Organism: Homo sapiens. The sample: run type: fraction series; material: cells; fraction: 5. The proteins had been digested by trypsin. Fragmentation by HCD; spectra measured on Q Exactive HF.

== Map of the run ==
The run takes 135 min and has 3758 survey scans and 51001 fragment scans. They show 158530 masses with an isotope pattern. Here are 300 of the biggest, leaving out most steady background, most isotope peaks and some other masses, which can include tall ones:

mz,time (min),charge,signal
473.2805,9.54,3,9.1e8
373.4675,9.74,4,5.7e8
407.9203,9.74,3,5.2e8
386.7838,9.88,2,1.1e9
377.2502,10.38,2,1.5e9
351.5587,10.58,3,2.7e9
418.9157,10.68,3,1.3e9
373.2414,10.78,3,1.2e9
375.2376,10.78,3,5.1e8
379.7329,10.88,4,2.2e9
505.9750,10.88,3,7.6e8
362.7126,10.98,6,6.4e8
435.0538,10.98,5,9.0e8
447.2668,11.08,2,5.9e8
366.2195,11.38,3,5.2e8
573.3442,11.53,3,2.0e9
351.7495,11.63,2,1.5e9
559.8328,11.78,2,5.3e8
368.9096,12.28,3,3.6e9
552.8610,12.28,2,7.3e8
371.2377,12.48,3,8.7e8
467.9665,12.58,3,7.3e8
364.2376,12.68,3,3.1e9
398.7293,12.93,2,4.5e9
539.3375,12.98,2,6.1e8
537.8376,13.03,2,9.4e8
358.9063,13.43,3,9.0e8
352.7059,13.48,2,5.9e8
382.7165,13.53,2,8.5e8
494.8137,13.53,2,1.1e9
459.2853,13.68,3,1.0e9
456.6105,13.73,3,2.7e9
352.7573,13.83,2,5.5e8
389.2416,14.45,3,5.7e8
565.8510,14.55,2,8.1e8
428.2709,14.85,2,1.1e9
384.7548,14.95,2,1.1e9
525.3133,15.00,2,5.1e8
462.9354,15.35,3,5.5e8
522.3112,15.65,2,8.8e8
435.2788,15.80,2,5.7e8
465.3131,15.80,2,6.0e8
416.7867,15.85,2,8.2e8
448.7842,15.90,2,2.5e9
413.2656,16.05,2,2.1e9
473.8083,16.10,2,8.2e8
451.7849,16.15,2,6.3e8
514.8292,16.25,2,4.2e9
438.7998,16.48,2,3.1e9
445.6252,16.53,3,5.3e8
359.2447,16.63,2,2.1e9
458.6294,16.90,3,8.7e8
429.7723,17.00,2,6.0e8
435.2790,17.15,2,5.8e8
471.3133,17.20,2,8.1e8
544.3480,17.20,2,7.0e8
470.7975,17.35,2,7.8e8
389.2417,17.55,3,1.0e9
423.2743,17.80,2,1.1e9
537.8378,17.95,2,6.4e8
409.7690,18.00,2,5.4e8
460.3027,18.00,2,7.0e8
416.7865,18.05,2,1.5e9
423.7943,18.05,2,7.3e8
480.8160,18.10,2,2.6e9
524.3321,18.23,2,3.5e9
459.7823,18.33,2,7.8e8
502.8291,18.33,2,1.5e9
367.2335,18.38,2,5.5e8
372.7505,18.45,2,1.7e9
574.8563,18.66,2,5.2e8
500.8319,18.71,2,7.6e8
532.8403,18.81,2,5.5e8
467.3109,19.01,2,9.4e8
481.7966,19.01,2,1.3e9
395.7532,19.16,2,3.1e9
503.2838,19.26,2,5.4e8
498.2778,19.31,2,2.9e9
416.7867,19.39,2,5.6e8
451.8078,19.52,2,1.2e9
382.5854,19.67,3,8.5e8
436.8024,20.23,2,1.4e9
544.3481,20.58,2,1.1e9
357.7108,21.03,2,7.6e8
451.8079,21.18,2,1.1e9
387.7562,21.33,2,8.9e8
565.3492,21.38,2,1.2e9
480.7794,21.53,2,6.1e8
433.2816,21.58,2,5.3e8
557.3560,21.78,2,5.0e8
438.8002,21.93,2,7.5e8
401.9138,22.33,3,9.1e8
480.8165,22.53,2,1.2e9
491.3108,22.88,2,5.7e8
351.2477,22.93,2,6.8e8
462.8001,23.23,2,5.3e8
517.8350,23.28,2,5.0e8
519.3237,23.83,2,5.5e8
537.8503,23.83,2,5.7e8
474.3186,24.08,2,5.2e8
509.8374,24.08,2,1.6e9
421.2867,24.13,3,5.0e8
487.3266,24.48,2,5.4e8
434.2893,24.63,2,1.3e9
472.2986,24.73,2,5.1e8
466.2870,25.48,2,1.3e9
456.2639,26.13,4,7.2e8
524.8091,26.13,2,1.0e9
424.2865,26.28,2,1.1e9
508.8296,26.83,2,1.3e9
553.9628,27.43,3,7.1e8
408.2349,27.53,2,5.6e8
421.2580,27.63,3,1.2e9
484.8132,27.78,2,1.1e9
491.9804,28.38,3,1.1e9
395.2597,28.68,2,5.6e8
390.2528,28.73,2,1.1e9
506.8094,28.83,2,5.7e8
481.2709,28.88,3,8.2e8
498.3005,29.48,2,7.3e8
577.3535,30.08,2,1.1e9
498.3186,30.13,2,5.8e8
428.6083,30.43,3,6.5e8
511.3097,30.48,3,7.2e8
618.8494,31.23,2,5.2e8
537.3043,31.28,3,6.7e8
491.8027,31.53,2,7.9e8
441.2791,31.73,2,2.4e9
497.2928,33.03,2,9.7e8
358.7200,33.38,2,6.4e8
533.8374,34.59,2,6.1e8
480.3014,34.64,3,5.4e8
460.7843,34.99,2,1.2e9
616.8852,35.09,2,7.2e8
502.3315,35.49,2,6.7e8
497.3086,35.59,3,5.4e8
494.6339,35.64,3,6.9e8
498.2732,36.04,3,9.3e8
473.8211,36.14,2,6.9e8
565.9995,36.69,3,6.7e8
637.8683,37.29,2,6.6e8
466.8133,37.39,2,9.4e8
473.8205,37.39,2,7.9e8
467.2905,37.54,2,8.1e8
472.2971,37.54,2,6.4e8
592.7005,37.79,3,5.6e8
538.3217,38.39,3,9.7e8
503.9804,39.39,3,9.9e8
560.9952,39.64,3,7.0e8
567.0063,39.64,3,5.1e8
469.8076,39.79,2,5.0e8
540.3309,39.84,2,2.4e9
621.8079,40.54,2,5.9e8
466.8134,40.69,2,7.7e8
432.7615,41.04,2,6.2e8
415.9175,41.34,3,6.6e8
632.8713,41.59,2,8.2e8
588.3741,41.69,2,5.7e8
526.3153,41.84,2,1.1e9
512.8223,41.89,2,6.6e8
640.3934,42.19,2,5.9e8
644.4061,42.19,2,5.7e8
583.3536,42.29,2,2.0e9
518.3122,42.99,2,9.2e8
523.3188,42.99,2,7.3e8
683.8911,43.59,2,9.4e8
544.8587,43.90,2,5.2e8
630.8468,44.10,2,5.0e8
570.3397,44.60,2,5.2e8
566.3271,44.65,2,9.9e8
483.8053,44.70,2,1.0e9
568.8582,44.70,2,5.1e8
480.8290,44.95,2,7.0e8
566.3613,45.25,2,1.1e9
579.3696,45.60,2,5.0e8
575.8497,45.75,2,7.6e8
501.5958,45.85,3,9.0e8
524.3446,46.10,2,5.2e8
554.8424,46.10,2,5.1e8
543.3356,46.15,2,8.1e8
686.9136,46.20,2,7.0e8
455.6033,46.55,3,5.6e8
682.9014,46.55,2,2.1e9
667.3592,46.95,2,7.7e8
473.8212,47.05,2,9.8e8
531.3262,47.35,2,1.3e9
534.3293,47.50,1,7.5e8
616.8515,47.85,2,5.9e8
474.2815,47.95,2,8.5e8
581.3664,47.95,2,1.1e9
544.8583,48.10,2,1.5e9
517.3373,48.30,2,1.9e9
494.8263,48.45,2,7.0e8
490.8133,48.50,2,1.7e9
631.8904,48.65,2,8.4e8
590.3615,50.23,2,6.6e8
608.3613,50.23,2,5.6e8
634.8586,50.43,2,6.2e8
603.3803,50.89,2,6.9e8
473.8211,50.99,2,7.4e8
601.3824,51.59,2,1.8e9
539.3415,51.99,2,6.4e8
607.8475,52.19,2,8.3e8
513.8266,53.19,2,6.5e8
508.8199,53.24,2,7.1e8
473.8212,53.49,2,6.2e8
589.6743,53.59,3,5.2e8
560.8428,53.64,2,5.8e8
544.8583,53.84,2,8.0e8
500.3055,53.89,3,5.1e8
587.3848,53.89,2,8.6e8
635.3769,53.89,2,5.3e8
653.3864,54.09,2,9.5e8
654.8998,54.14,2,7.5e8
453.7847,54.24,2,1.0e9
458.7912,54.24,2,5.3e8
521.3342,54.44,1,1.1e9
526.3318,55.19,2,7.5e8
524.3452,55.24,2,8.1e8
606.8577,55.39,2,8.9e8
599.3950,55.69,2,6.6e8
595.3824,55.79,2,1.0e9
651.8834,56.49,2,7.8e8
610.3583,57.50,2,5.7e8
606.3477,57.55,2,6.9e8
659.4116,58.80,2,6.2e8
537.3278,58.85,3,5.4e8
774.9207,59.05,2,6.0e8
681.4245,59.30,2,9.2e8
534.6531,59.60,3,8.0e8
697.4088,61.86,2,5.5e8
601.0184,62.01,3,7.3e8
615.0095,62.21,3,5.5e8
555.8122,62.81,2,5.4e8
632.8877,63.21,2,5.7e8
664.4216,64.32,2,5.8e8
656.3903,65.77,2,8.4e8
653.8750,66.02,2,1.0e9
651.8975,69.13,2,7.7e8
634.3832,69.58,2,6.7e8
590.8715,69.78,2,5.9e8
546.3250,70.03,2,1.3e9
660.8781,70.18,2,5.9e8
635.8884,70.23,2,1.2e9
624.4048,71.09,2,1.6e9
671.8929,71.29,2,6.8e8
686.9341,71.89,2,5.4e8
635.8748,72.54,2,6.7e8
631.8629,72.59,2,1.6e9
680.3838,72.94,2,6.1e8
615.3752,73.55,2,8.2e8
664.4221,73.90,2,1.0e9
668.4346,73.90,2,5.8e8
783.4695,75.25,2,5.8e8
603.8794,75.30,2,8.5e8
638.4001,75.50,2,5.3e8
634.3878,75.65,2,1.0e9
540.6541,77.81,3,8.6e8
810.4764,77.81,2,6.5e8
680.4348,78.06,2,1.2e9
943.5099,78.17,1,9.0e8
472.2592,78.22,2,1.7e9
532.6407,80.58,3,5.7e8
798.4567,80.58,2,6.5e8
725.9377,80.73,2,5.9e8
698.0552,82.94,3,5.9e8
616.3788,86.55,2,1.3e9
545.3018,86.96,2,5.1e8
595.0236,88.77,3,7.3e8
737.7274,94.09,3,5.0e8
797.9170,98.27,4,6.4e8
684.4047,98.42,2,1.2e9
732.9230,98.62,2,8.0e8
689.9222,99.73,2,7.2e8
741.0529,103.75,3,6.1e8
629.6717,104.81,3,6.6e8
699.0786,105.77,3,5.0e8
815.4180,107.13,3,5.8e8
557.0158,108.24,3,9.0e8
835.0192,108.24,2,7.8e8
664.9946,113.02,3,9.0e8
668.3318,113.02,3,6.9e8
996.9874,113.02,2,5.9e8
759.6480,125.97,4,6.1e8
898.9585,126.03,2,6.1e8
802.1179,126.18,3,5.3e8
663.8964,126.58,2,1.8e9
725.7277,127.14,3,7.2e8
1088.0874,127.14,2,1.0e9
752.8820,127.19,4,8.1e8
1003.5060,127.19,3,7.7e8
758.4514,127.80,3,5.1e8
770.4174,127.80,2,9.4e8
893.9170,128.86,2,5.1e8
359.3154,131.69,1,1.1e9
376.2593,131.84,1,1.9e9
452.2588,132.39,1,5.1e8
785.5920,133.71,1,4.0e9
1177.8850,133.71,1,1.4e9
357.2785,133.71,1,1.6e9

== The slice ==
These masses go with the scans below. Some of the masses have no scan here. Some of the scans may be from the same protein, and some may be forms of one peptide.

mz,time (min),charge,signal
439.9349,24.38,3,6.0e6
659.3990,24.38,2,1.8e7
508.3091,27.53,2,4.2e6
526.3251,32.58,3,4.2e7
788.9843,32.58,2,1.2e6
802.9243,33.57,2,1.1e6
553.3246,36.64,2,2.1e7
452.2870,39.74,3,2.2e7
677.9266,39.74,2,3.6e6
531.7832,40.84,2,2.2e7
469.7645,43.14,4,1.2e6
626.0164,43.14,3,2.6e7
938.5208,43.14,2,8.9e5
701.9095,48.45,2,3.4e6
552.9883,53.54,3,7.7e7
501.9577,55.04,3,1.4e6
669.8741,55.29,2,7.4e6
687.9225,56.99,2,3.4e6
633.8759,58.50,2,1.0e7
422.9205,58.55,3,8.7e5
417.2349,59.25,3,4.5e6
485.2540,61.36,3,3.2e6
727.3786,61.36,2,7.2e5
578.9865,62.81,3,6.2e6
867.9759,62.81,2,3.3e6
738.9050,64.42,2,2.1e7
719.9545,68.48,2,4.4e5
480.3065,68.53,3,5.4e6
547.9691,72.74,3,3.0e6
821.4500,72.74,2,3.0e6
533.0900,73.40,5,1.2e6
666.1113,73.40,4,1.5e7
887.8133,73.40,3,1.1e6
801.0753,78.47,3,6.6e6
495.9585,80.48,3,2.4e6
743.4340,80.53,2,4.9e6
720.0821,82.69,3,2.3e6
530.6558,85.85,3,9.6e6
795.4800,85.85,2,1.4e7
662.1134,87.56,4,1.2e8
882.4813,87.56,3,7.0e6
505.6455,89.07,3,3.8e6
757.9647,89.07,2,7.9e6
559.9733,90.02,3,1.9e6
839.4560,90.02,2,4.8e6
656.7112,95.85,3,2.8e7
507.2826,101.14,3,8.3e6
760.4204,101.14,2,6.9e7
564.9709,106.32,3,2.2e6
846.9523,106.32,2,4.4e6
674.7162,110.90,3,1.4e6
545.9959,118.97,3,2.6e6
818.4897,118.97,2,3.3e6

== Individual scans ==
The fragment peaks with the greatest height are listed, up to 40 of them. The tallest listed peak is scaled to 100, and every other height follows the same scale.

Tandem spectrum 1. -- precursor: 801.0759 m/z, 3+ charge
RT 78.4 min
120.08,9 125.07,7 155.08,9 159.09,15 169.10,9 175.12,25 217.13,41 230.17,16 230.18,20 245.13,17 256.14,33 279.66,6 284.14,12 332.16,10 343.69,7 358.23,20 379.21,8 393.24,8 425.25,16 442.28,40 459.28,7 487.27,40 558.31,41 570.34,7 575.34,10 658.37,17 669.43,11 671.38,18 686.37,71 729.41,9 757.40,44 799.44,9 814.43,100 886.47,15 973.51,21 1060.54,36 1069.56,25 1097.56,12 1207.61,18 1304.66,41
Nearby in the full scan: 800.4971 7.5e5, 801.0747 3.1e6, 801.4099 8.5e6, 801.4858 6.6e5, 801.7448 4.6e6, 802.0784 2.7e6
Ion assignments: 175.12 y1; 442.28 y4; 570.34 y5; 671.38 y6; 799.44 y7; 886.47 y8; 973.51 y9; 1060.54 y10; 1207.61 y11; 1304.66 y12; 358.23 b1; 487.27 b2; 558.31 b3; 686.37 b4; 757.40 b5; 814.43 b6; 1097.56 b8; 425.25 y4-NH3; 459.28 a2; 658.37 a4; 729.41 a5; 1069.56 a8; 155.08 int. GP; 169.10 int. PA; 217.13 int. PF-CO; 245.13 int. PF; 256.14 int. PW-CO; 284.14 int. PW; 332.16 int. PFS; 120.08 imm. F; 159.09 imm. W; 230.17 tag ion
Peptide: [+229.1629]-QEAQAGPWPFSSSQTQPAVR, confident, 99%

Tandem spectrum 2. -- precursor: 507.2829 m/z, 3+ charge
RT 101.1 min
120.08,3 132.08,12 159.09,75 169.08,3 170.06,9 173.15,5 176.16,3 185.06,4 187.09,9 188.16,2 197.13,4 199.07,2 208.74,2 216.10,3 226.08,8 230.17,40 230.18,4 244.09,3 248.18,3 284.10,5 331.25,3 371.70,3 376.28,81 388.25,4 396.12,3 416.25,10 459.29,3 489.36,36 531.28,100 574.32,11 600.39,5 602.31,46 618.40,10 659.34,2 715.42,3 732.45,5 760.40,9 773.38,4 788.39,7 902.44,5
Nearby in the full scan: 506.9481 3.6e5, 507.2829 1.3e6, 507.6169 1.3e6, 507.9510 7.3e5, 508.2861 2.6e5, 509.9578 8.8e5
Ion assignments: 376.28 y1; 489.36 y2; 618.40 y3; 732.45 y4; 416.25 b1; 531.28 b2; 602.31 b3; 788.39 b4; 902.44 b5; 600.39 y3-H2O; 715.42 y4-NH3; 388.25 a1; 574.32 a3; 760.40 a4; 216.10 int. NE-CO; 226.08 int. NE-H2O; 244.09 int. NE; 159.09 imm. W; 230.17 tag ion
Peptide: [+229.1629]-WDAWNELK[+229.1629], confident, 99%

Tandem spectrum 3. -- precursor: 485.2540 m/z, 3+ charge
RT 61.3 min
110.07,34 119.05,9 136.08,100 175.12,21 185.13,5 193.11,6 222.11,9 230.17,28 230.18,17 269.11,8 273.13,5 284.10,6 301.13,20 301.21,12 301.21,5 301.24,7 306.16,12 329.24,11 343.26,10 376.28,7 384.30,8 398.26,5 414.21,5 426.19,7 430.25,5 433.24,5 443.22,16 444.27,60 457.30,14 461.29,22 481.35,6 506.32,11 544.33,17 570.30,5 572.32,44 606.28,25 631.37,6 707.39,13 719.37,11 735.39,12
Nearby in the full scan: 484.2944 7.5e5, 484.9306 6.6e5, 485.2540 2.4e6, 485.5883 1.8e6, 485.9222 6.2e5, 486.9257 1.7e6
Ion assignments: 175.12 y1; 306.16 y2; 443.22 y3; 222.11 y3++; 606.28 y4; 719.37 y5; 329.24 b1; 444.27 b2; 572.32 b3; 735.39 b4; 426.19 y3-NH3; 301.24 a1; 544.33 a3; 707.39 a4; 269.11 int. HM; 273.13 int. YH-CO; 301.13 int. YH; 414.21 int. LYH; 110.07 imm. H; 136.08 imm. Y; 230.17 tag ion
Peptide: [+229.1629]-VDQYLYHMR, confident, 99%

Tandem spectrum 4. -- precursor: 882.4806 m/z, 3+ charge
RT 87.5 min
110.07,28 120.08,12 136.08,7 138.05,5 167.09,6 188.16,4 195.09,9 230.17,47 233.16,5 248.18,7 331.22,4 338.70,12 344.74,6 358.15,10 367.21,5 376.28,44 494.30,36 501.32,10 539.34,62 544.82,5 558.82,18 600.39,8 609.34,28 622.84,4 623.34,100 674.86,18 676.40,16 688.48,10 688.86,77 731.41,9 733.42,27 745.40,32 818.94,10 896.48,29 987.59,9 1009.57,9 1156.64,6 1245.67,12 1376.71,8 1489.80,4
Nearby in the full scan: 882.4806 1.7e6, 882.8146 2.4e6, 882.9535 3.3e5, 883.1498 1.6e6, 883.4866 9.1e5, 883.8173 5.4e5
Ion assignments: 376.28 y1; 539.34 y2; 676.40 y3; 338.70 y3++; 733.42 y4; 367.21 y4++; 896.48 y5; 1009.57 y6; 1156.64 y7; 331.22 b1; 688.48 b2; 344.74 b2++; 987.59 b5; 494.30 b5++; 558.82 b6++; 1245.67 b7; 623.34 b7++; 1376.71 b8; 688.86 b8++; 1489.80 b9; 745.40 b9++; 818.94 b10++; 167.09 int. GH-CO; 195.09 int. GH; 358.15 int. YGH; 110.07 imm. H; 120.08 imm. F; 136.08 imm. Y; 230.17 tag ion
Peptide: [+229.1629]-TK[+229.1629]PSDEEMLFIYGHYK[+229.1629], confident, 99%

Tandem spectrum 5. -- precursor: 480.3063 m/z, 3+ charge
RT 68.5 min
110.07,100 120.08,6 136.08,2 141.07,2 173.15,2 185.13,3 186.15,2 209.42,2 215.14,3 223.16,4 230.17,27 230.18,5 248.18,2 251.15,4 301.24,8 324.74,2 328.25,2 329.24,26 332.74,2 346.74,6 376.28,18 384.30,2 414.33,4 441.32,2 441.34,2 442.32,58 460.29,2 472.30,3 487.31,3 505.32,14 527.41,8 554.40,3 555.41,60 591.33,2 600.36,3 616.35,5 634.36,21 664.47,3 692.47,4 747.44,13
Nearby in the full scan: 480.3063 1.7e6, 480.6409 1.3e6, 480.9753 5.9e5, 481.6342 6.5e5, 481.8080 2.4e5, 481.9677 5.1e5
Ion assignments: 376.28 y1; 505.32 y2; 634.36 y3; 747.44 y4; 329.24 b1; 442.32 b2; 555.41 b3; 692.47 b4; 346.74 b4++; 487.31 y2-H2O; 616.35 y3-H2O; 301.24 a1; 414.33 a2; 527.41 a3; 664.47 a4; 223.16 int. LH-CO; 251.15 int. LH; 110.07 imm. H; 230.17 tag ion
Peptide: [+229.1629]-VLLHLEEK[+229.1629], confident, 99%

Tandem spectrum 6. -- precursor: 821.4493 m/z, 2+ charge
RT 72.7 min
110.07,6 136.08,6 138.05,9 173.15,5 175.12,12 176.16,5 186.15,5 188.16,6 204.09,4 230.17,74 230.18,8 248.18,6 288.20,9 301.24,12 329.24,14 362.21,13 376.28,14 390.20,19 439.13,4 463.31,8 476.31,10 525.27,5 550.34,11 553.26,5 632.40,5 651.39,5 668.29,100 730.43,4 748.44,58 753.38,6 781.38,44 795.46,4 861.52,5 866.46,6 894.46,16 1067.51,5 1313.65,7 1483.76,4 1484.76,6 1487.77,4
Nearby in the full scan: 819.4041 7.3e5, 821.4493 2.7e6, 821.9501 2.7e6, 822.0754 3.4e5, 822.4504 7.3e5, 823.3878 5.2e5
Ion assignments: 376.28 y1; 463.31 y2; 550.34 y3; 651.39 y4; 748.44 y5; 861.52 y6; 390.20 b1; 553.26 b2; 668.29 b3; 781.38 b4; 894.46 b5; 730.43 y5-H2O; 362.21 a1; 525.27 a2; 753.38 a4; 866.46 a5; 136.08 imm. Y; 230.17 tag ion
Peptide: [+229.1629]-C[+57.0215]YDLIPTSSK[+229.1629], confident, 99%

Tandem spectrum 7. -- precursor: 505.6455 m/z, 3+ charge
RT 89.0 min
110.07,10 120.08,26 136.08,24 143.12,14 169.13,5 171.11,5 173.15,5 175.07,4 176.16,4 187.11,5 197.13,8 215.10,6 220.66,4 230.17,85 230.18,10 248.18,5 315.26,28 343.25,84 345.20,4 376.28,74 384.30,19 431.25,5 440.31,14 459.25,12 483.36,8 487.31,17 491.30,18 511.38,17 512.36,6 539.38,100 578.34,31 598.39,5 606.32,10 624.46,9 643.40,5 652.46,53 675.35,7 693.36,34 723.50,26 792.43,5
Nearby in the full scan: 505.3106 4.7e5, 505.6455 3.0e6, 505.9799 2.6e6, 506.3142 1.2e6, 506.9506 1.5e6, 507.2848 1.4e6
Ion assignments: 376.28 y1; 491.30 y2; 578.34 y3; 693.36 y4; 792.43 y5; 343.25 b1; 440.31 b2; 539.38 b3; 652.46 b4; 723.50 b5; 675.35 y4-H2O; 315.26 a1; 511.38 a3; 624.46 a4; 143.12 int. AV-CO; 169.13 int. PV-CO; 171.11 int. AV; 187.11 int. VD-CO; 197.13 int. PV; 215.10 int. VD; 230.17 tag ion
Peptide: [+229.1629]-IPVIAVDSDK[+229.1629], confident, 99%

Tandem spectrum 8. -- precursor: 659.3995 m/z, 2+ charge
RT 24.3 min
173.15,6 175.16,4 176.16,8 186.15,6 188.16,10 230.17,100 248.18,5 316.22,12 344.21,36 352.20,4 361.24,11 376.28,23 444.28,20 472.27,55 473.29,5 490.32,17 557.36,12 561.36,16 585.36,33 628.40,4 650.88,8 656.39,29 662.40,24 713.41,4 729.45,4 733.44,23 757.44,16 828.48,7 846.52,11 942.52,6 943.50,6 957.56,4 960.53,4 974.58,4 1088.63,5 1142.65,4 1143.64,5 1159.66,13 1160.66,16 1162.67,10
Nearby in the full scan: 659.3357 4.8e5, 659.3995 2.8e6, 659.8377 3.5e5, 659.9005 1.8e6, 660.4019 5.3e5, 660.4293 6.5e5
Ion assignments: 376.28 y1; 490.32 y2; 561.36 y3; 662.40 y4; 733.44 y5; 846.52 y6; 974.58 y7; 344.21 b1; 472.27 b2; 585.36 b3; 656.39 b4; 757.44 b5; 828.48 b6; 942.52 b7; 473.29 y2-NH3; 957.56 y7-NH3; 316.22 a1; 444.28 a2; 557.36 a3; 628.40 a4; 729.45 a5; 650.88 parent-NH3++; 230.17 tag ion
Peptide: [+229.1629]-NQLATANK[+229.1629], confident, 99%

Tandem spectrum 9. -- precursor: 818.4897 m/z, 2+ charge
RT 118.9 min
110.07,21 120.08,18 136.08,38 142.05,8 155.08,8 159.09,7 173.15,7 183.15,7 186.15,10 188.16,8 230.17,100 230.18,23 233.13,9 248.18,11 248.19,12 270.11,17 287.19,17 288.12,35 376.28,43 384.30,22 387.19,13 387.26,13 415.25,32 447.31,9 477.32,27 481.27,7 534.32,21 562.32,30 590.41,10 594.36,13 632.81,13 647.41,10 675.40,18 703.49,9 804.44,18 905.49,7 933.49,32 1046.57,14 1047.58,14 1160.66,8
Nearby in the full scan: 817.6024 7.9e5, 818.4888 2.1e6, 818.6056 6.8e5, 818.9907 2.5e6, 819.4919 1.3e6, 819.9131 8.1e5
Ion assignments: 376.28 y1; 477.32 y2; 590.41 y3; 703.49 y4; 287.19 b1; 415.25 b2; 562.32 b3; 675.40 b4; 804.44 b5; 933.49 b6; 1046.57 b7; 387.26 a2; 534.32 a3; 647.41 a4; 905.49 a6; 120.08 imm. F; 230.17 tag ion; 1047.58 b7 iso1
Peptide: [+229.1629]-GQFIEELITK[+229.1629], confident, 99%

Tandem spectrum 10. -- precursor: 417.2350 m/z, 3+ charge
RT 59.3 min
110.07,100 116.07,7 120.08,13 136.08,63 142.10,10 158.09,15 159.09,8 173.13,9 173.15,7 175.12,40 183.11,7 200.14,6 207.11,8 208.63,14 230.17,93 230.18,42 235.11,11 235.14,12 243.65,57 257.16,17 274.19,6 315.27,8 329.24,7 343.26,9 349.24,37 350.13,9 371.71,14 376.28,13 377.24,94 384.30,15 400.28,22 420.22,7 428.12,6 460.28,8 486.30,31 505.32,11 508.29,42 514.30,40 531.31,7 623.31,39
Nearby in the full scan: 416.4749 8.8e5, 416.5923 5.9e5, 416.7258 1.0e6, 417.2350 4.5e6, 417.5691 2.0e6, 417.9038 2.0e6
Ion assignments: 175.12 y1; 274.19 y2; 508.29 y4; 623.31 y5; 377.24 b1; 514.30 b2; 371.71 b4++; 158.09 y1-NH3; 257.16 y2-NH3; 420.22 y3-NH3; 349.24 a1; 486.30 a2; 207.11 int. AY-CO; 235.11 int. AY; 350.13 int. DAY; 110.07 imm. H; 120.08 imm. F; 136.08 imm. Y; 230.17 tag ion
Peptide: [+229.1629]-FHIDAYVR, confident, 99%

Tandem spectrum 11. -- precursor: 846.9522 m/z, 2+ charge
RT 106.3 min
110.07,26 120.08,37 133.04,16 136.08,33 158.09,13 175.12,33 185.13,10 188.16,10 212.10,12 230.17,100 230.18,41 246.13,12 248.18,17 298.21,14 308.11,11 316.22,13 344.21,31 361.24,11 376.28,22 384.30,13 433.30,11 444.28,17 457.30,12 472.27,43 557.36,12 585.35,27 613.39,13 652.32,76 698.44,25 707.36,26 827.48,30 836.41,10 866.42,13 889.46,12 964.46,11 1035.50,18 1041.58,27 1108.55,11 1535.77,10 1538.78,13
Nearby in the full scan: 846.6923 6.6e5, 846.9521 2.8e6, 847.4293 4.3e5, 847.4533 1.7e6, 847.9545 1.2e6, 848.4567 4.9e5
Ion assignments: 175.12 y1; 652.32 y5; 866.42 y7; 1108.55 y9; 344.21 b1; 472.27 b2; 585.35 b3; 698.44 b4; 827.48 b5; 1041.58 b7; 158.09 y1-NH3; 316.22 a1; 444.28 a2; 557.36 a3; 308.11 int. FC[+57.0215]; 120.08 imm. F; 133.04 imm. C(cam); 230.17 tag ion
Peptide: [+229.1629]-NQLLEVDFC[+57.0215]IGR, confident, 99%

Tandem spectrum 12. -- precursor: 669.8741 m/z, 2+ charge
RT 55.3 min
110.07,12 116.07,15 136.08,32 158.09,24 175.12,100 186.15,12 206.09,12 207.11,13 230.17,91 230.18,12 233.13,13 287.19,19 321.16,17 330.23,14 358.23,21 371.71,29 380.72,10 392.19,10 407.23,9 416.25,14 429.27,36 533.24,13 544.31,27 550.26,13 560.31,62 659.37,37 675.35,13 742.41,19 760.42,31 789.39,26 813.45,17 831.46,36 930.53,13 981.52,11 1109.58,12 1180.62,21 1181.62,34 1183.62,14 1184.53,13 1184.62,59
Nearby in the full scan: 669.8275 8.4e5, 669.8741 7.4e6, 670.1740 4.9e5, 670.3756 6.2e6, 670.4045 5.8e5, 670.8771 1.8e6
Ion assignments: 175.12 y1; 981.52 y9; 287.19 b1; 358.23 b2; 429.27 b3; 560.31 b4; 659.37 b5; 760.42 b6; 831.46 b7; 930.53 b8; 158.09 y1-NH3; 321.16 y2-NH3; 392.19 y3-NH3; 742.41 b6-H2O; 813.45 b7-H2O; 330.23 a2; 136.08 imm. Y; 230.17 tag ion
Peptide: [+229.1629]-GAAMVTAVAYR, confident, 99%

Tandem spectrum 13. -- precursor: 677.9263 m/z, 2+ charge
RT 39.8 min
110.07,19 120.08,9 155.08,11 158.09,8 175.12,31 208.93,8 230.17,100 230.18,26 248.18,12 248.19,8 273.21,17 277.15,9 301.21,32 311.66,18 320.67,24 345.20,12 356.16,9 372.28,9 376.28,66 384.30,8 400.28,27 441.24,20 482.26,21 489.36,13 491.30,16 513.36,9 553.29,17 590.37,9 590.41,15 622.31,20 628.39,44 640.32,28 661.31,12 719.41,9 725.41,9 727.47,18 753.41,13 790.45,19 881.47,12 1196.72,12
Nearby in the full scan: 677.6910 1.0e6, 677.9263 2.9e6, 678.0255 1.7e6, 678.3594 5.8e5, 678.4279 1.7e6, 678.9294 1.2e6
Ion assignments: 376.28 y1; 489.36 y2; 590.41 y3; 727.47 y4; 301.21 b1; 400.28 b2; 513.36 b3; 628.39 b4; 273.21 a1; 372.28 a2; 110.07 imm. H; 230.17 tag ion
Peptide: [+229.1629]-AVIDHTIK[+229.1629], confident, 99%

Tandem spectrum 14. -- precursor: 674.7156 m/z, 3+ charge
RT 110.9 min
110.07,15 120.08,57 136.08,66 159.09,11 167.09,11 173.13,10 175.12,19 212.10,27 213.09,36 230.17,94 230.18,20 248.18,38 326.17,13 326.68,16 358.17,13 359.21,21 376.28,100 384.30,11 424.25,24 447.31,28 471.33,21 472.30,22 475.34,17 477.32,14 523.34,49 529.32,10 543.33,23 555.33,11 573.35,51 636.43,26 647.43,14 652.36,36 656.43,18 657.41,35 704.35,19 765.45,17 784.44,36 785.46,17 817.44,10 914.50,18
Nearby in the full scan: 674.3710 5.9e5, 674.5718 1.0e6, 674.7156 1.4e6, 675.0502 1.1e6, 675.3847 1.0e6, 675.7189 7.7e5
Ion assignments: 376.28 y1; 523.34 y2; 636.43 y3; 359.21 b1; 472.30 b2; 573.35 b3; 784.44 b5; 529.32 y7-H2O++; 555.33 b3-H2O; 212.10 int. PN; 213.09 int. PD; 326.17 int. PDI; 120.08 imm. F; 136.08 imm. Y; 230.17 tag ion
Peptide: [+229.1629]-ELTPNYNPDIIFK[+229.1629], confident, 99%

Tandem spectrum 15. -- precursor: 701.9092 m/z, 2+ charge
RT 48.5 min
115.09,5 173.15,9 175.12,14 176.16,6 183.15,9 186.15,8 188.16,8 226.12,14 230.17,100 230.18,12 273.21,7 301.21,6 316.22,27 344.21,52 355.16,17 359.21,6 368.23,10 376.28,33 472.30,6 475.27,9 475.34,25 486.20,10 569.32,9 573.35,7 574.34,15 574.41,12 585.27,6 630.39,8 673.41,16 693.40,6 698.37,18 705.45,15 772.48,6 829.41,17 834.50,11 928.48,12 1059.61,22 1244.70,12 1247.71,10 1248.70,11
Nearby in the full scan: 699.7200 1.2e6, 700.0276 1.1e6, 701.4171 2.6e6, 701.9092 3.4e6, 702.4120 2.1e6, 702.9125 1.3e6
Ion assignments: 376.28 y1; 475.34 y2; 574.41 y3; 705.45 y4; 834.50 y5; 1059.61 y7; 344.21 b1; 569.32 b3; 698.37 b4; 829.41 b5; 928.48 b6; 316.22 a1; 693.40 parent-NH3++; 226.12 int. PQ; 355.16 int. PQE; 486.20 int. PQEM; 585.27 int. PQEMV; 230.17 tag ion
Peptide: [+229.1629]-NPQEMVVK[+229.1629], confident, 99%
Likely interfering peptide: [+229.1629]-ASSVVVSGTPIR, charge 2, m/z 701.42; its peaks: 175.12 y1; 475.27 b3; 574.34 b4; 673.41 b5; 772.48 b6

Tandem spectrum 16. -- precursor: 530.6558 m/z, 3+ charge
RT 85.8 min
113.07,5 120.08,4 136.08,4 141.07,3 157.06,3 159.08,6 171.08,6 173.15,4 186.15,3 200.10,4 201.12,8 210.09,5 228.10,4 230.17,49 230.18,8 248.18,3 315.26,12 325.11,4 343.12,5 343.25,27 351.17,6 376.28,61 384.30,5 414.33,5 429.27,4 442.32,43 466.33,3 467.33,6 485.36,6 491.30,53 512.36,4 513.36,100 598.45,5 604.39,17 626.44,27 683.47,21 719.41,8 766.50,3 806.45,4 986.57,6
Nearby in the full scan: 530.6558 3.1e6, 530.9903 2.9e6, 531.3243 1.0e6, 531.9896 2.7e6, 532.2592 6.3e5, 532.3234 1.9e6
Ion assignments: 376.28 y1; 491.30 y2; 604.39 y3; 719.41 y4; 806.45 y5; 343.25 b1; 442.32 b2; 513.36 b3; 626.44 b4; 683.47 b5; 986.57 b8; 766.50 b6-H2O; 315.26 a1; 414.33 a2; 485.36 a3; 598.45 a4; 141.07 int. GT-H2O; 159.08 int. GT; 230.17 tag ion
Peptide: [+229.1629]-IVAIGTSDLDK[+229.1629], confident, 99%

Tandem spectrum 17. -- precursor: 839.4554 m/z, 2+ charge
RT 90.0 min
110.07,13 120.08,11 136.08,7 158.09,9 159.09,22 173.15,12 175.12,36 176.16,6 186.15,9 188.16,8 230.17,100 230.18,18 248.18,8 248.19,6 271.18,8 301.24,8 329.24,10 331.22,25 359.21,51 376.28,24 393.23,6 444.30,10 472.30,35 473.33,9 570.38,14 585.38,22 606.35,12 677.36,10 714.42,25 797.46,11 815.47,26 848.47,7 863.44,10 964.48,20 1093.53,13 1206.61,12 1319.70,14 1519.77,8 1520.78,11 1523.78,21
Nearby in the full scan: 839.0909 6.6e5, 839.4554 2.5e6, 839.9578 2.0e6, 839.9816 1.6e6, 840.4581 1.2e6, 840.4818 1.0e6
Ion assignments: 175.12 y1; 677.36 y7; 863.44 y8; 964.48 y9; 1093.53 y10; 1206.61 y11; 1319.70 y12; 359.21 b1; 472.30 b2; 585.38 b3; 714.42 b4; 815.47 b5; 158.09 y1-NH3; 271.18 y2-NH3; 797.46 b5-H2O; 331.22 a1; 444.30 a2; 159.09 imm. W; 230.17 tag ion
Peptide: [+229.1629]-ELLETWGSSSAIR, confident, 99%

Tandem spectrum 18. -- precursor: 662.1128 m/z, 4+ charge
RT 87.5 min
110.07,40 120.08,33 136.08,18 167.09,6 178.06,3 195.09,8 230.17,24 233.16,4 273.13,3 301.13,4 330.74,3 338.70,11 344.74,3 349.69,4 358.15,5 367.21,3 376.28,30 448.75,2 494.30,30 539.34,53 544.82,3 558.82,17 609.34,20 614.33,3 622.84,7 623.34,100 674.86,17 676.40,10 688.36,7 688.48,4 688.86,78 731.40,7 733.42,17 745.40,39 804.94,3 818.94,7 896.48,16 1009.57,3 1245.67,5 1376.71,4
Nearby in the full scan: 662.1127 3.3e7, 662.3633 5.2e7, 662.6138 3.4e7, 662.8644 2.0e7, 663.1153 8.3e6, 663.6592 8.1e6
Same neutral mass as scan 4, in a different charge state and at about the same time. Shared peaks include scan 4's y1, y2, y3, y3++, y4, y4++, y5 and y6.
Ion assignments: 376.28 y1; 539.34 y2; 676.40 y3; 338.70 y3++; 733.42 y4; 367.21 y4++; 896.48 y5; 448.75 y5++; 1009.57 y6; 688.48 b2; 344.74 b2++; 494.30 b5++; 558.82 b6++; 1245.67 b7; 623.34 b7++; 1376.71 b8; 688.86 b8++; 745.40 b9++; 818.94 b10++; 614.33 b7-H2O++; 167.09 int. GH-CO; 195.09 int. GH; 273.13 int. HY-CO; 301.13 int. HY; 358.15 int. YGH; 110.07 imm. H; 120.08 imm. F; 136.08 imm. Y; 230.17 tag ion
Peptide: [+229.1629]-TK[+229.1629]PSDEEMLFIYGHYK[+229.1629], confident, 99%

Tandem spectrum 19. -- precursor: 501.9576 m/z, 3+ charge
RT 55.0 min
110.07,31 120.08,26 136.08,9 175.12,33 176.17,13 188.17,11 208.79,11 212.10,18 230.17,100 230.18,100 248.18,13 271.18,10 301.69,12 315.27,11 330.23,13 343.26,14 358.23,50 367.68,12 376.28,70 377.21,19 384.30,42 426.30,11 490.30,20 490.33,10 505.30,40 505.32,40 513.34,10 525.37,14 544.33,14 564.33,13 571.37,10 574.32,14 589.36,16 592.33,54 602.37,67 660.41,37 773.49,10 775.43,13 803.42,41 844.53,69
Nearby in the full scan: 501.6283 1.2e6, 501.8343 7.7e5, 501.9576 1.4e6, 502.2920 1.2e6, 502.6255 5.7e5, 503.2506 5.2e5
Ion assignments: 376.28 y1; 505.32 y2; 602.37 y3; 301.69 y3++; 358.23 b1; 505.30 b2; 592.33 b3; 803.42 b5; 574.32 b3-H2O; 330.23 a1; 564.33 a3; 775.43 a5; 120.08 imm. F; 230.17 tag ion
Peptide: [+229.1629]-QFSPNVPEK[+229.1629], confident, 99%

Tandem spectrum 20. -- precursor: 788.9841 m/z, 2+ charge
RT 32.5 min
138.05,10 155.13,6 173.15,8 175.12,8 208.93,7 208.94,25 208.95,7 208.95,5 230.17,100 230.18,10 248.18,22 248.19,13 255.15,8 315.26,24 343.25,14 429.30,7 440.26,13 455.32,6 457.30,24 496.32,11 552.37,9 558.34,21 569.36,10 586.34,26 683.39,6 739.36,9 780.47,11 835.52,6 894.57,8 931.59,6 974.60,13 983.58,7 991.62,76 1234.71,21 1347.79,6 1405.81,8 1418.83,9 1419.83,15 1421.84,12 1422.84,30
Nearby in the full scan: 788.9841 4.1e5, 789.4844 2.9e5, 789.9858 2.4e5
Ion assignments: 175.12 y1; 440.26 y4; 894.57 y6; 991.62 y7; 496.32 y7++; 1234.71 y9; 343.25 b1; 457.30 b2; 586.34 b3; 683.39 b4; 569.36 b6++; 255.15 y2-NH3; 974.60 y7-NH3; 315.26 a1; 429.30 a2; 558.34 a3; 780.47 parent-NH3++; 455.32 int. PK[+229.1629]; 552.37 int. PPK[+229.1629]; 230.17 tag ion
Peptide: [+229.1629]-INEPPK[+229.1629]PAPR, confident, 99%

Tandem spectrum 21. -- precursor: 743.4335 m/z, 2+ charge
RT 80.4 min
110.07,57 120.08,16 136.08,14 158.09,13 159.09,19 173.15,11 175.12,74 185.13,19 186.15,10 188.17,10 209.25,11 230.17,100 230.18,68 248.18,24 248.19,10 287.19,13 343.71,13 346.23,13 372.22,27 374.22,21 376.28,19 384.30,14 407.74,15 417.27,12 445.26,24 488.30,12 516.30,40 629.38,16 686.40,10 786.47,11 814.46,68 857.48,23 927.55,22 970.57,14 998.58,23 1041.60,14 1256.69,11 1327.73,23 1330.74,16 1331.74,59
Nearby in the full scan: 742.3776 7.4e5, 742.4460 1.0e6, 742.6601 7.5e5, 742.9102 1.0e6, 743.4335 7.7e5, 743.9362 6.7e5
Ion assignments: 175.12 y1; 857.48 y9; 970.57 y10; 1041.60 y11; 287.19 b1; 374.22 b2; 445.26 b3; 516.30 b4; 629.38 b5; 686.40 b6; 814.46 b8; 927.55 b9; 998.58 b10; 158.09 y1-NH3; 346.23 a2; 417.27 a3; 488.30 a4; 786.47 a8; 185.13 int. AL; 230.17 tag ion
Peptide: [+229.1629]-GSAALGGALALAER, confident, 99%

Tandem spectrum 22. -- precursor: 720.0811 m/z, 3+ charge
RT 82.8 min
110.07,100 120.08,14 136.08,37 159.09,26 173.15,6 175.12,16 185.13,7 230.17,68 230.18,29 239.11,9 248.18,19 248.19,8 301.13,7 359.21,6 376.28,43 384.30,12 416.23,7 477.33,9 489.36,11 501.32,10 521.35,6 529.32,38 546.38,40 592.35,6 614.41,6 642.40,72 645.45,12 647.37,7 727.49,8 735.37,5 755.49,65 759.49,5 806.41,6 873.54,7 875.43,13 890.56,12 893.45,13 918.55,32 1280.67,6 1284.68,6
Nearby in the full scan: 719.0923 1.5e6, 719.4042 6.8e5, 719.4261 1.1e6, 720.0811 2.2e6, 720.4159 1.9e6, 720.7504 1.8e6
Ion assignments: 376.28 y1; 489.36 y2; 546.38 y3; 645.45 y4; 759.49 y5; 873.54 y6; 359.21 b1; 416.23 b2; 529.32 b3; 642.40 b4; 755.49 b5; 918.55 b6; 501.32 a3; 614.41 a4; 727.49 a5; 890.56 a6; 239.11 int. HT; 301.13 int. YH; 110.07 imm. H; 136.08 imm. Y; 230.17 tag ion
Peptide: [+229.1629]-EGLLLYHTENNVGLK[+229.1629], confident, 99%

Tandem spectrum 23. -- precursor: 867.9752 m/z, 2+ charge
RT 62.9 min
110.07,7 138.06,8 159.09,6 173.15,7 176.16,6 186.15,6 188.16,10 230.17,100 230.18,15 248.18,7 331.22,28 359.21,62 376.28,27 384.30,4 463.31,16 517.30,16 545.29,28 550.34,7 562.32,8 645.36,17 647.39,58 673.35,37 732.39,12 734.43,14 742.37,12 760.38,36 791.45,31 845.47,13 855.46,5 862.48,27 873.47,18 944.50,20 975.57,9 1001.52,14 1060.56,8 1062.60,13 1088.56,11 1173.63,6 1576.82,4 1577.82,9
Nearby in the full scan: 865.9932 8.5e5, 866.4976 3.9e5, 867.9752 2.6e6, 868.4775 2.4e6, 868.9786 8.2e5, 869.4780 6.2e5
Ion assignments: 376.28 y1; 463.31 y2; 550.34 y3; 647.39 y4; 734.43 y5; 791.45 y6; 862.48 y7; 975.57 y8; 1062.60 y9; 359.21 b1; 545.29 b2; 673.35 b3; 760.38 b4; 873.47 b5; 944.50 b6; 1001.52 b7; 1088.56 b8; 1173.63 y10-NH3; 742.37 b4-H2O; 855.46 b5-H2O; 331.22 a1; 517.30 a2; 645.36 a3; 732.39 a4; 845.47 a5; 1060.56 a8; 159.09 imm. W; 230.17 tag ion
Peptide: [+229.1629]-EWQSLAGSPSSK[+229.1629], confident, 99%

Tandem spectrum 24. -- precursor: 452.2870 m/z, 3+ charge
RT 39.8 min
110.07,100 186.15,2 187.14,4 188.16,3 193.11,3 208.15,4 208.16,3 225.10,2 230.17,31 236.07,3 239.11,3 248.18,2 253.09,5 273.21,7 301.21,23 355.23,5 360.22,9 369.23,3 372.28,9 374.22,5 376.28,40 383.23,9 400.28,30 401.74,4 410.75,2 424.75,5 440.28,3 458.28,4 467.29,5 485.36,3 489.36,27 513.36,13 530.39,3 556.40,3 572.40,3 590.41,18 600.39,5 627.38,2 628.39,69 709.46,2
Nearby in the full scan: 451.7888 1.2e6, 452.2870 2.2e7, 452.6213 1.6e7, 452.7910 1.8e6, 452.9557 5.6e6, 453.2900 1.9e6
The same neutral mass as scan 13, at another charge and at about the same time. The peaks in common include that scan's b1, b2, b3, b4, y1, y2 and y3.
Ion assignments: 376.28 y1; 489.36 y2; 590.41 y3; 301.21 b1; 400.28 b2; 513.36 b3; 628.39 b4; 383.23 b5++; 572.40 y3-H2O; 709.46 y4-H2O; 355.23 y4-H2O++; 374.22 b5-H2O++; 424.75 b6-H2O++; 273.21 a1; 372.28 a2; 485.36 a3; 600.39 a4; 225.10 int. DH-CO; 239.11 int. HT; 253.09 int. DH; 110.07 imm. H; 230.17 tag ion
Peptide: [+229.1629]-AVIDHTIK[+229.1629], confident, 99%

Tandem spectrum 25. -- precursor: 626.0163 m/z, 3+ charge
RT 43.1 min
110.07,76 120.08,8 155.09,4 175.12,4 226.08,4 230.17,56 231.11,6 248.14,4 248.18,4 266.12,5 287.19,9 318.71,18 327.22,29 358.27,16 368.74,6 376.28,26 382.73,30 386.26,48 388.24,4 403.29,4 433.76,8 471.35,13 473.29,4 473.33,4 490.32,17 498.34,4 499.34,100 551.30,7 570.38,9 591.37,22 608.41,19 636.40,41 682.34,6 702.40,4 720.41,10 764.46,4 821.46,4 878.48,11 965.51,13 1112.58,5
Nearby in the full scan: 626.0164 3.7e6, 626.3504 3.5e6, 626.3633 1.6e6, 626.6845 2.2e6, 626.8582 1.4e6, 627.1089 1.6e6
Ion assignments: 376.28 y1; 490.32 y2; 591.37 y3; 720.41 y4; 821.46 y5; 878.48 y6; 965.51 y7; 1112.58 y8; 287.19 b1; 386.26 b2; 499.34 b3; 636.40 b4; 318.71 b4++; 764.46 b5; 382.73 b5++; 473.29 y2-NH3; 702.40 y4-H2O; 358.27 a2; 471.35 a3; 608.41 a4; 266.12 int. HQ; 110.07 imm. H; 120.08 imm. F; 230.17 tag ion
Peptide: [+229.1629]-GVLHQFSGTETNK[+229.1629], confident, 99%

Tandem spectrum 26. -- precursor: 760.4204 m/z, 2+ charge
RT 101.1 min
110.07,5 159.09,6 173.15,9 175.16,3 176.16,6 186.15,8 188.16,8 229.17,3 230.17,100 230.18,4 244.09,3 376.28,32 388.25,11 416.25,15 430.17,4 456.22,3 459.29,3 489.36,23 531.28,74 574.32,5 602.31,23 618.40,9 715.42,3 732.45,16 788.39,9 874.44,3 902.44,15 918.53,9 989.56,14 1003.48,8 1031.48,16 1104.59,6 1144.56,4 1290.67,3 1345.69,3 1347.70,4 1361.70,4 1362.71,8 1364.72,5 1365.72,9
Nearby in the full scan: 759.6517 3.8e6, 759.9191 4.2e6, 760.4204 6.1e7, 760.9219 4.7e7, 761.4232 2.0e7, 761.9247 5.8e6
The same neutral mass as scan 2, in a different charge state and at about the same time. Recurring here: that scan's b2, b3, b4, b5, y1, y2, y3 and y4.
Ion assignments: 376.28 y1; 489.36 y2; 618.40 y3; 732.45 y4; 918.53 y5; 989.56 y6; 1104.59 y7; 416.25 b1; 531.28 b2; 602.31 b3; 788.39 b4; 902.44 b5; 1031.48 b6; 1144.56 b7; 715.42 y4-NH3; 388.25 a1; 574.32 a3; 874.44 a5; 1003.48 a6; 244.09 int. NE; 430.17 int. WNE; 159.09 imm. W; 230.17 tag ion
Peptide: [+229.1629]-WDAWNELK[+229.1629], confident, 99%

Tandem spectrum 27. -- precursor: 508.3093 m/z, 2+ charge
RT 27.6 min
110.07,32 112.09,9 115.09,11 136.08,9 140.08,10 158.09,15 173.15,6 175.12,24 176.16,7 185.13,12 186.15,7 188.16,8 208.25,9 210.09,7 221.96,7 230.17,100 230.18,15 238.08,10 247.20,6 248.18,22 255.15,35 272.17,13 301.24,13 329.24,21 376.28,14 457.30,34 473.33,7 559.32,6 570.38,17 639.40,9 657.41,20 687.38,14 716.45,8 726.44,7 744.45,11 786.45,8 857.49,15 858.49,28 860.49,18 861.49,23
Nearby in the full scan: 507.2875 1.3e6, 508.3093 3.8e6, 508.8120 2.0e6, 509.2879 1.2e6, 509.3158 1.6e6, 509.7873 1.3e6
Ion assignments: 175.12 y1; 272.17 y2; 559.32 y5; 687.38 y6; 329.24 b1; 457.30 b2; 657.41 b4; 744.45 b5; 158.09 y1-NH3; 255.15 y2-NH3; 639.40 b4-H2O; 726.44 b5-H2O; 301.24 a1; 716.45 a5; 112.09 imm. R-NH3; 230.17 tag ion
Peptide: [+229.1629]-VQTVSPR, possible, 40%; alternatively [+229.1629]-VQLSSPR, unlikely, 25%

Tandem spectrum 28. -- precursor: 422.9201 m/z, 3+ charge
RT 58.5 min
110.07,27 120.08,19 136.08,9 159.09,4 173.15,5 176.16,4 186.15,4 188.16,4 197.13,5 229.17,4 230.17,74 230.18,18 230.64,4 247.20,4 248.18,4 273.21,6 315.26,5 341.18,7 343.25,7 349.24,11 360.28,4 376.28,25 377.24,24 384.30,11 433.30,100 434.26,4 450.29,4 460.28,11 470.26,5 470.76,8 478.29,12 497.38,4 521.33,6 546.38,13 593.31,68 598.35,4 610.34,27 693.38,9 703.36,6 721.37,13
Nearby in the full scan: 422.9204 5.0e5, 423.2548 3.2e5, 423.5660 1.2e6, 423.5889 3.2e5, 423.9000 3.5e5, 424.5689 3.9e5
Ion assignments: 376.28 y1; 433.30 y2; 546.38 y3; 377.24 b1; 478.29 b2; 593.31 b3; 721.37 b4; 460.28 b2-H2O; 703.36 b4-H2O; 349.24 a1; 450.29 a2; 693.38 a4; 120.08 imm. F; 230.17 tag ion
Peptide: [+229.1629]-FTDQLGK[+229.1629], confident, 99%

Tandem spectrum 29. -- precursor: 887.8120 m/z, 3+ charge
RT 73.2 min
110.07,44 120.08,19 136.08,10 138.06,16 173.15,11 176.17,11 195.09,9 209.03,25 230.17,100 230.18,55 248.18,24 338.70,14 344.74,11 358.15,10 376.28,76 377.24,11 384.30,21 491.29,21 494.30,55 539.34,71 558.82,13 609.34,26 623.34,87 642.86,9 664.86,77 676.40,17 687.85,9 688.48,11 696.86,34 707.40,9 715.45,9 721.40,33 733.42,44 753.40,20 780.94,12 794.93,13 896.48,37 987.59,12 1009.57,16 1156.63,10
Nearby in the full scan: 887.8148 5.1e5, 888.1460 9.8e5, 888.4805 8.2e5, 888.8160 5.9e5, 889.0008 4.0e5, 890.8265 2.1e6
Against scan 18, the neutral mass is about 15.99 Da heavier. Recurring here: scan 18's b7++, y1, y2, y3, y3++, y4, y5 and y6. Moved by the same mass, divided by the ion's charge: scan 18's b8++ to 696.86, b9++ to 753.40.
Ion assignments: 376.28 y1; 539.34 y2; 676.40 y3; 338.70 y3++; 733.42 y4; 896.48 y5; 1009.57 y6; 1156.63 y7; 688.48 b2; 344.74 b2++; 987.59 b5; 494.30 b5++; 558.82 b6++; 623.34 b7++; 696.86 b8++; 753.40 b9++; 687.85 b8-H2O++; 195.09 int. GH; 358.15 int. YGH; 110.07 imm. H; 120.08 imm. F; 136.08 imm. Y; 230.17 tag ion
Peptide: [+229.1629]-TK[+229.1629]PSDEEM[+15.9949]LFIYGHYK[+229.1629], confident, 99%

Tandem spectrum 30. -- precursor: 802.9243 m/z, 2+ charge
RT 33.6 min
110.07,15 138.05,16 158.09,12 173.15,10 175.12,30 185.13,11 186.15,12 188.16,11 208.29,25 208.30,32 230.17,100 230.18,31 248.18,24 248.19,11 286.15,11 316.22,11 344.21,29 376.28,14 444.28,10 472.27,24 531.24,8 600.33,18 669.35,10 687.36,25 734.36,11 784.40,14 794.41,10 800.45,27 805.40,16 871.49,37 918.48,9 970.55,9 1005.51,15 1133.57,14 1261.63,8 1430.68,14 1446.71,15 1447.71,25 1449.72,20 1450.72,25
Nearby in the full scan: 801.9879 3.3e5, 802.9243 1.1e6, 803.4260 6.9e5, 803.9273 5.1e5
Ion assignments: 175.12 y1; 734.36 y7; 805.40 y8; 918.48 y9; 1005.51 y10; 1133.57 y11; 1261.63 y12; 344.21 b1; 472.27 b2; 600.33 b3; 687.36 b4; 800.45 b5; 871.49 b6; 970.55 b7; 158.09 y1-NH3; 286.15 y3-NH3; 531.24 y5-NH3; 669.35 b4-H2O; 316.22 a1; 444.28 a2; 794.41 parent-NH3++; 185.13 int. LA; 230.17 tag ion
Peptide: [+229.1629]-NQQSLAVSNMGAR, confident, 99%

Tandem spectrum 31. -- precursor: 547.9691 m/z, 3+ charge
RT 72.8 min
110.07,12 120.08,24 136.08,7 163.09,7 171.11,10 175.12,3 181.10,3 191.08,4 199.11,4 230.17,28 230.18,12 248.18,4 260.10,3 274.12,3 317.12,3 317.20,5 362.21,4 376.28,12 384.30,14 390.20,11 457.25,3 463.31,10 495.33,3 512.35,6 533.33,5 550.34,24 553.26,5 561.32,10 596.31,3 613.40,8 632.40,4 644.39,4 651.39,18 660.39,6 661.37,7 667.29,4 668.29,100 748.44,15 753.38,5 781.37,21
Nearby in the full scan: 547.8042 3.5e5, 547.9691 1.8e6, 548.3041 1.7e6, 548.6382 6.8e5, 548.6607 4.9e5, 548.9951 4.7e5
The same neutral mass as scan 6, in a different charge state and at about the same time. Shared peaks include that scan's b2, b3, b4, y1, y2, y3, y4 and y5.
Ion assignments: 376.28 y1; 463.31 y2; 550.34 y3; 651.39 y4; 748.44 y5; 390.20 b1; 553.26 b2; 668.29 b3; 781.37 b4; 362.21 a1; 753.38 a4; 171.11 int. PT-CO; 181.10 int. PT-H2O; 199.11 int. PT; 136.08 imm. Y; 230.17 tag ion
Peptide: [+229.1629]-C[+57.0215]YDLIPTSSK[+229.1629], confident, 99%

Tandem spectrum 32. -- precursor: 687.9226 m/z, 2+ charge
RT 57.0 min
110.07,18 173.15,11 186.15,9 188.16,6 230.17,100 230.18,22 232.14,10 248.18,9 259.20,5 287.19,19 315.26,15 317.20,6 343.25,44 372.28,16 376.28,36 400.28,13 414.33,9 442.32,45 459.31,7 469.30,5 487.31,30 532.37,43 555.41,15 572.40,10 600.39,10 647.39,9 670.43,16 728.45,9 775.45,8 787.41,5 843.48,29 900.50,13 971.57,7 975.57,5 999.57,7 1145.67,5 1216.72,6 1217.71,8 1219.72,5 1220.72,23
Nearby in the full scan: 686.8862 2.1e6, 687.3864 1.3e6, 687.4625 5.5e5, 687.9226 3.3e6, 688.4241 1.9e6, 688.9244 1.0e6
Ion assignments: 376.28 y1; 532.37 y3; 647.39 y4; 775.45 y5; 975.57 y7; 287.19 b1; 400.28 b2; 487.31 b3; 600.39 b4; 728.45 b5; 843.48 b6; 900.50 b7; 999.57 b8; 469.30 b3-H2O; 259.20 a1; 372.28 a2; 459.31 a3; 572.40 a4; 971.57 a8; 230.17 tag ion
Peptide: [+229.1629]-GLSIQN[+0.9840]GVK[+229.1629], confident, 99%

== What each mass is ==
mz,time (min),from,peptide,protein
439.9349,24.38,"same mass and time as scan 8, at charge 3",[+229.1629]-NQLATANK[+229.1629],EHHADH
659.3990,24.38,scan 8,[+229.1629]-NQLATANK[+229.1629],EHHADH
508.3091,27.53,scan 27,[+229.1629]-VQTVSPR (only a guess),-
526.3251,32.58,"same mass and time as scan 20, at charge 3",[+229.1629]-INEPPK[+229.1629]PAPR,DAB2
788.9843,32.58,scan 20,[+229.1629]-INEPPK[+229.1629]PAPR,DAB2
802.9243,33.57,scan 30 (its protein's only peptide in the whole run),[+229.1629]-NQQSLAVSNMGAR,PTPN9 (rests on one peptide)
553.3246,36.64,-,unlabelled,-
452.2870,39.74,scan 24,[+229.1629]-AVIDHTIK[+229.1629],EHHADH
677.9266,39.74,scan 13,[+229.1629]-AVIDHTIK[+229.1629],EHHADH
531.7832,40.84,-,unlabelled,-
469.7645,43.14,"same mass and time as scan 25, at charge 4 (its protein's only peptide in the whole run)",[+229.1629]-GVLHQFSGTETNK[+229.1629],AK4 (rests on one peptide)
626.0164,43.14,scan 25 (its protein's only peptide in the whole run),[+229.1629]-GVLHQFSGTETNK[+229.1629],AK4 (rests on one peptide)
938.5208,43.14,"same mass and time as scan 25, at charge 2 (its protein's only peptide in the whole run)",[+229.1629]-GVLHQFSGTETNK[+229.1629],AK4 (rests on one peptide)
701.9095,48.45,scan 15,[+229.1629]-NPQEMVVK[+229.1629],TRIP4
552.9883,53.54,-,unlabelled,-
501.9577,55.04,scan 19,[+229.1629]-QFSPNVPEK[+229.1629],IHH
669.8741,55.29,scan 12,[+229.1629]-GAAMVTAVAYR,HK2 (or a close relative)
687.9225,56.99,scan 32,[+229.1629]-GLSIQN[+0.9840]GVK[+229.1629],DAB2
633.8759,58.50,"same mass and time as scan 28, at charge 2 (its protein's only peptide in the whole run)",[+229.1629]-FTDQLGK[+229.1629],XAB2 (rests on one peptide)
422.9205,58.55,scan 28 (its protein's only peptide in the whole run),[+229.1629]-FTDQLGK[+229.1629],XAB2 (rests on one peptide)
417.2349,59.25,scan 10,[+229.1629]-FHIDAYVR,TELO2
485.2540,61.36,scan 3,[+229.1629]-VDQYLYHMR,HK2
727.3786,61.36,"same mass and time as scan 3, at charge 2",[+229.1629]-VDQYLYHMR,HK2
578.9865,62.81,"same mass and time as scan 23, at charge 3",[+229.1629]-EWQSLAGSPSSK[+229.1629],EHHADH
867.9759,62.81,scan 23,[+229.1629]-EWQSLAGSPSSK[+229.1629],EHHADH
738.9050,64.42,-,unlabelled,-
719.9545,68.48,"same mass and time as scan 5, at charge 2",[+229.1629]-VLLHLEEK[+229.1629],TELO2
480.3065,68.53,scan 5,[+229.1629]-VLLHLEEK[+229.1629],TELO2
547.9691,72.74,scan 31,[+229.1629]-C[+57.0215]YDLIPTSSK[+229.1629],PRKAG1
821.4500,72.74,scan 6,[+229.1629]-C[+57.0215]YDLIPTSSK[+229.1629],PRKAG1
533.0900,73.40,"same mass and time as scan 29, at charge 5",[+229.1629]-TK[+229.1629]PSDEEM[+15.9949]LFIYGHYK[+229.1629],DBI
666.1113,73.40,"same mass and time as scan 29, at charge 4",[+229.1629]-TK[+229.1629]PSDEEM[+15.9949]LFIYGHYK[+229.1629],DBI
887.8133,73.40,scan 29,[+229.1629]-TK[+229.1629]PSDEEM[+15.9949]LFIYGHYK[+229.1629],DBI
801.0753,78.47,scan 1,[+229.1629]-QEAQAGPWPFSSSQTQPAVR,DAB2
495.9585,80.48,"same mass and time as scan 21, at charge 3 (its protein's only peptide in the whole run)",[+229.1629]-GSAALGGALALAER,MZT2B (rests on one peptide)
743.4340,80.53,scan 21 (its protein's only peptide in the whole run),[+229.1629]-GSAALGGALALAER,MZT2B (rests on one peptide)
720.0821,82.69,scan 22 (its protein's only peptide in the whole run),[+229.1629]-EGLLLYHTENNVGLK[+229.1629],TSPAN9 (rests on one peptide)
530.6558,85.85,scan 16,[+229.1629]-IVAIGTSDLDK[+229.1629],GCLM
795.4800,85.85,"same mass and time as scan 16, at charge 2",[+229.1629]-IVAIGTSDLDK[+229.1629],GCLM
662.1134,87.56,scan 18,[+229.1629]-TK[+229.1629]PSDEEMLFIYGHYK[+229.1629],DBI
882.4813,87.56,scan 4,[+229.1629]-TK[+229.1629]PSDEEMLFIYGHYK[+229.1629],DBI
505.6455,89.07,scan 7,[+229.1629]-IPVIAVDSDK[+229.1629],EHHADH
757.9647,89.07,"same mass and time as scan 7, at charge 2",[+229.1629]-IPVIAVDSDK[+229.1629],EHHADH
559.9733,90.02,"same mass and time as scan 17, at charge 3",[+229.1629]-ELLETWGSSSAIR,TELO2
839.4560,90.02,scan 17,[+229.1629]-ELLETWGSSSAIR,TELO2
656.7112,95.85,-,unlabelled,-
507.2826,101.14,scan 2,[+229.1629]-WDAWNELK[+229.1629],DBI
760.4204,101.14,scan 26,[+229.1629]-WDAWNELK[+229.1629],DBI
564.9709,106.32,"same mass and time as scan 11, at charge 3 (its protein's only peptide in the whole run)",[+229.1629]-NQLLEVDFC[+57.0215]IGR,COPS7B (rests on one peptide)
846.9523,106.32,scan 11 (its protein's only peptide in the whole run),[+229.1629]-NQLLEVDFC[+57.0215]IGR,COPS7B (rests on one peptide)
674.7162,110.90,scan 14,[+229.1629]-ELTPNYNPDIIFK[+229.1629],IHH (or a close relative)
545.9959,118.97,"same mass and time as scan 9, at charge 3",[+229.1629]-GQFIEELITK[+229.1629],TRIP4
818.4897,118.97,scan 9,[+229.1629]-GQFIEELITK[+229.1629],TRIP4

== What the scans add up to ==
- Scans 1, 20 and 32: 3 peptides of Disabled homolog 2 (DAB2, P98082). These scans cover residues 357-376, 405-413 and 711-720 of its 770 residues.
- Scans 2, 4, 18, 26 and 29: 2 peptides of Acyl-CoA-binding protein (DBI, P07108). These scans cover residues 18-33 and 56-63 of its 87 residues.
- Scans 3 and 12: 2 peptides of Hexokinase-2 (HK2, P52789). These scans cover residues 22-30 and 452-462 of its 917 residues. 1 of the peptides could also come from a close relative.
- Scans 5, 10 and 17: 3 peptides of Telomere length regulation protein TEL2 homolog (TELO2, Q9Y4R8). These scans cover residues 338-350, 559-566 and 760-767 of its 837 residues.
- Scans 7, 8, 13, 23 and 24: 4 peptides of Peroxisomal bifunctional enzyme (EHHADH, Q08426). These scans cover residues 39-46, 321-338 and 711-722 of its 723 residues.
- Scans 9 and 15: 2 peptides of Activating signal cointegrator 1 (TRIP4, Q15650). These scans cover residues 61-70 and 543-550 of its 581 residues.
- Scans 14 and 19: 2 peptides of Indian hedgehog protein (IHH, Q14623). These scans cover residues 51-59 and 80-92 of its 411 residues. 1 of the peptides could also come from a close relative.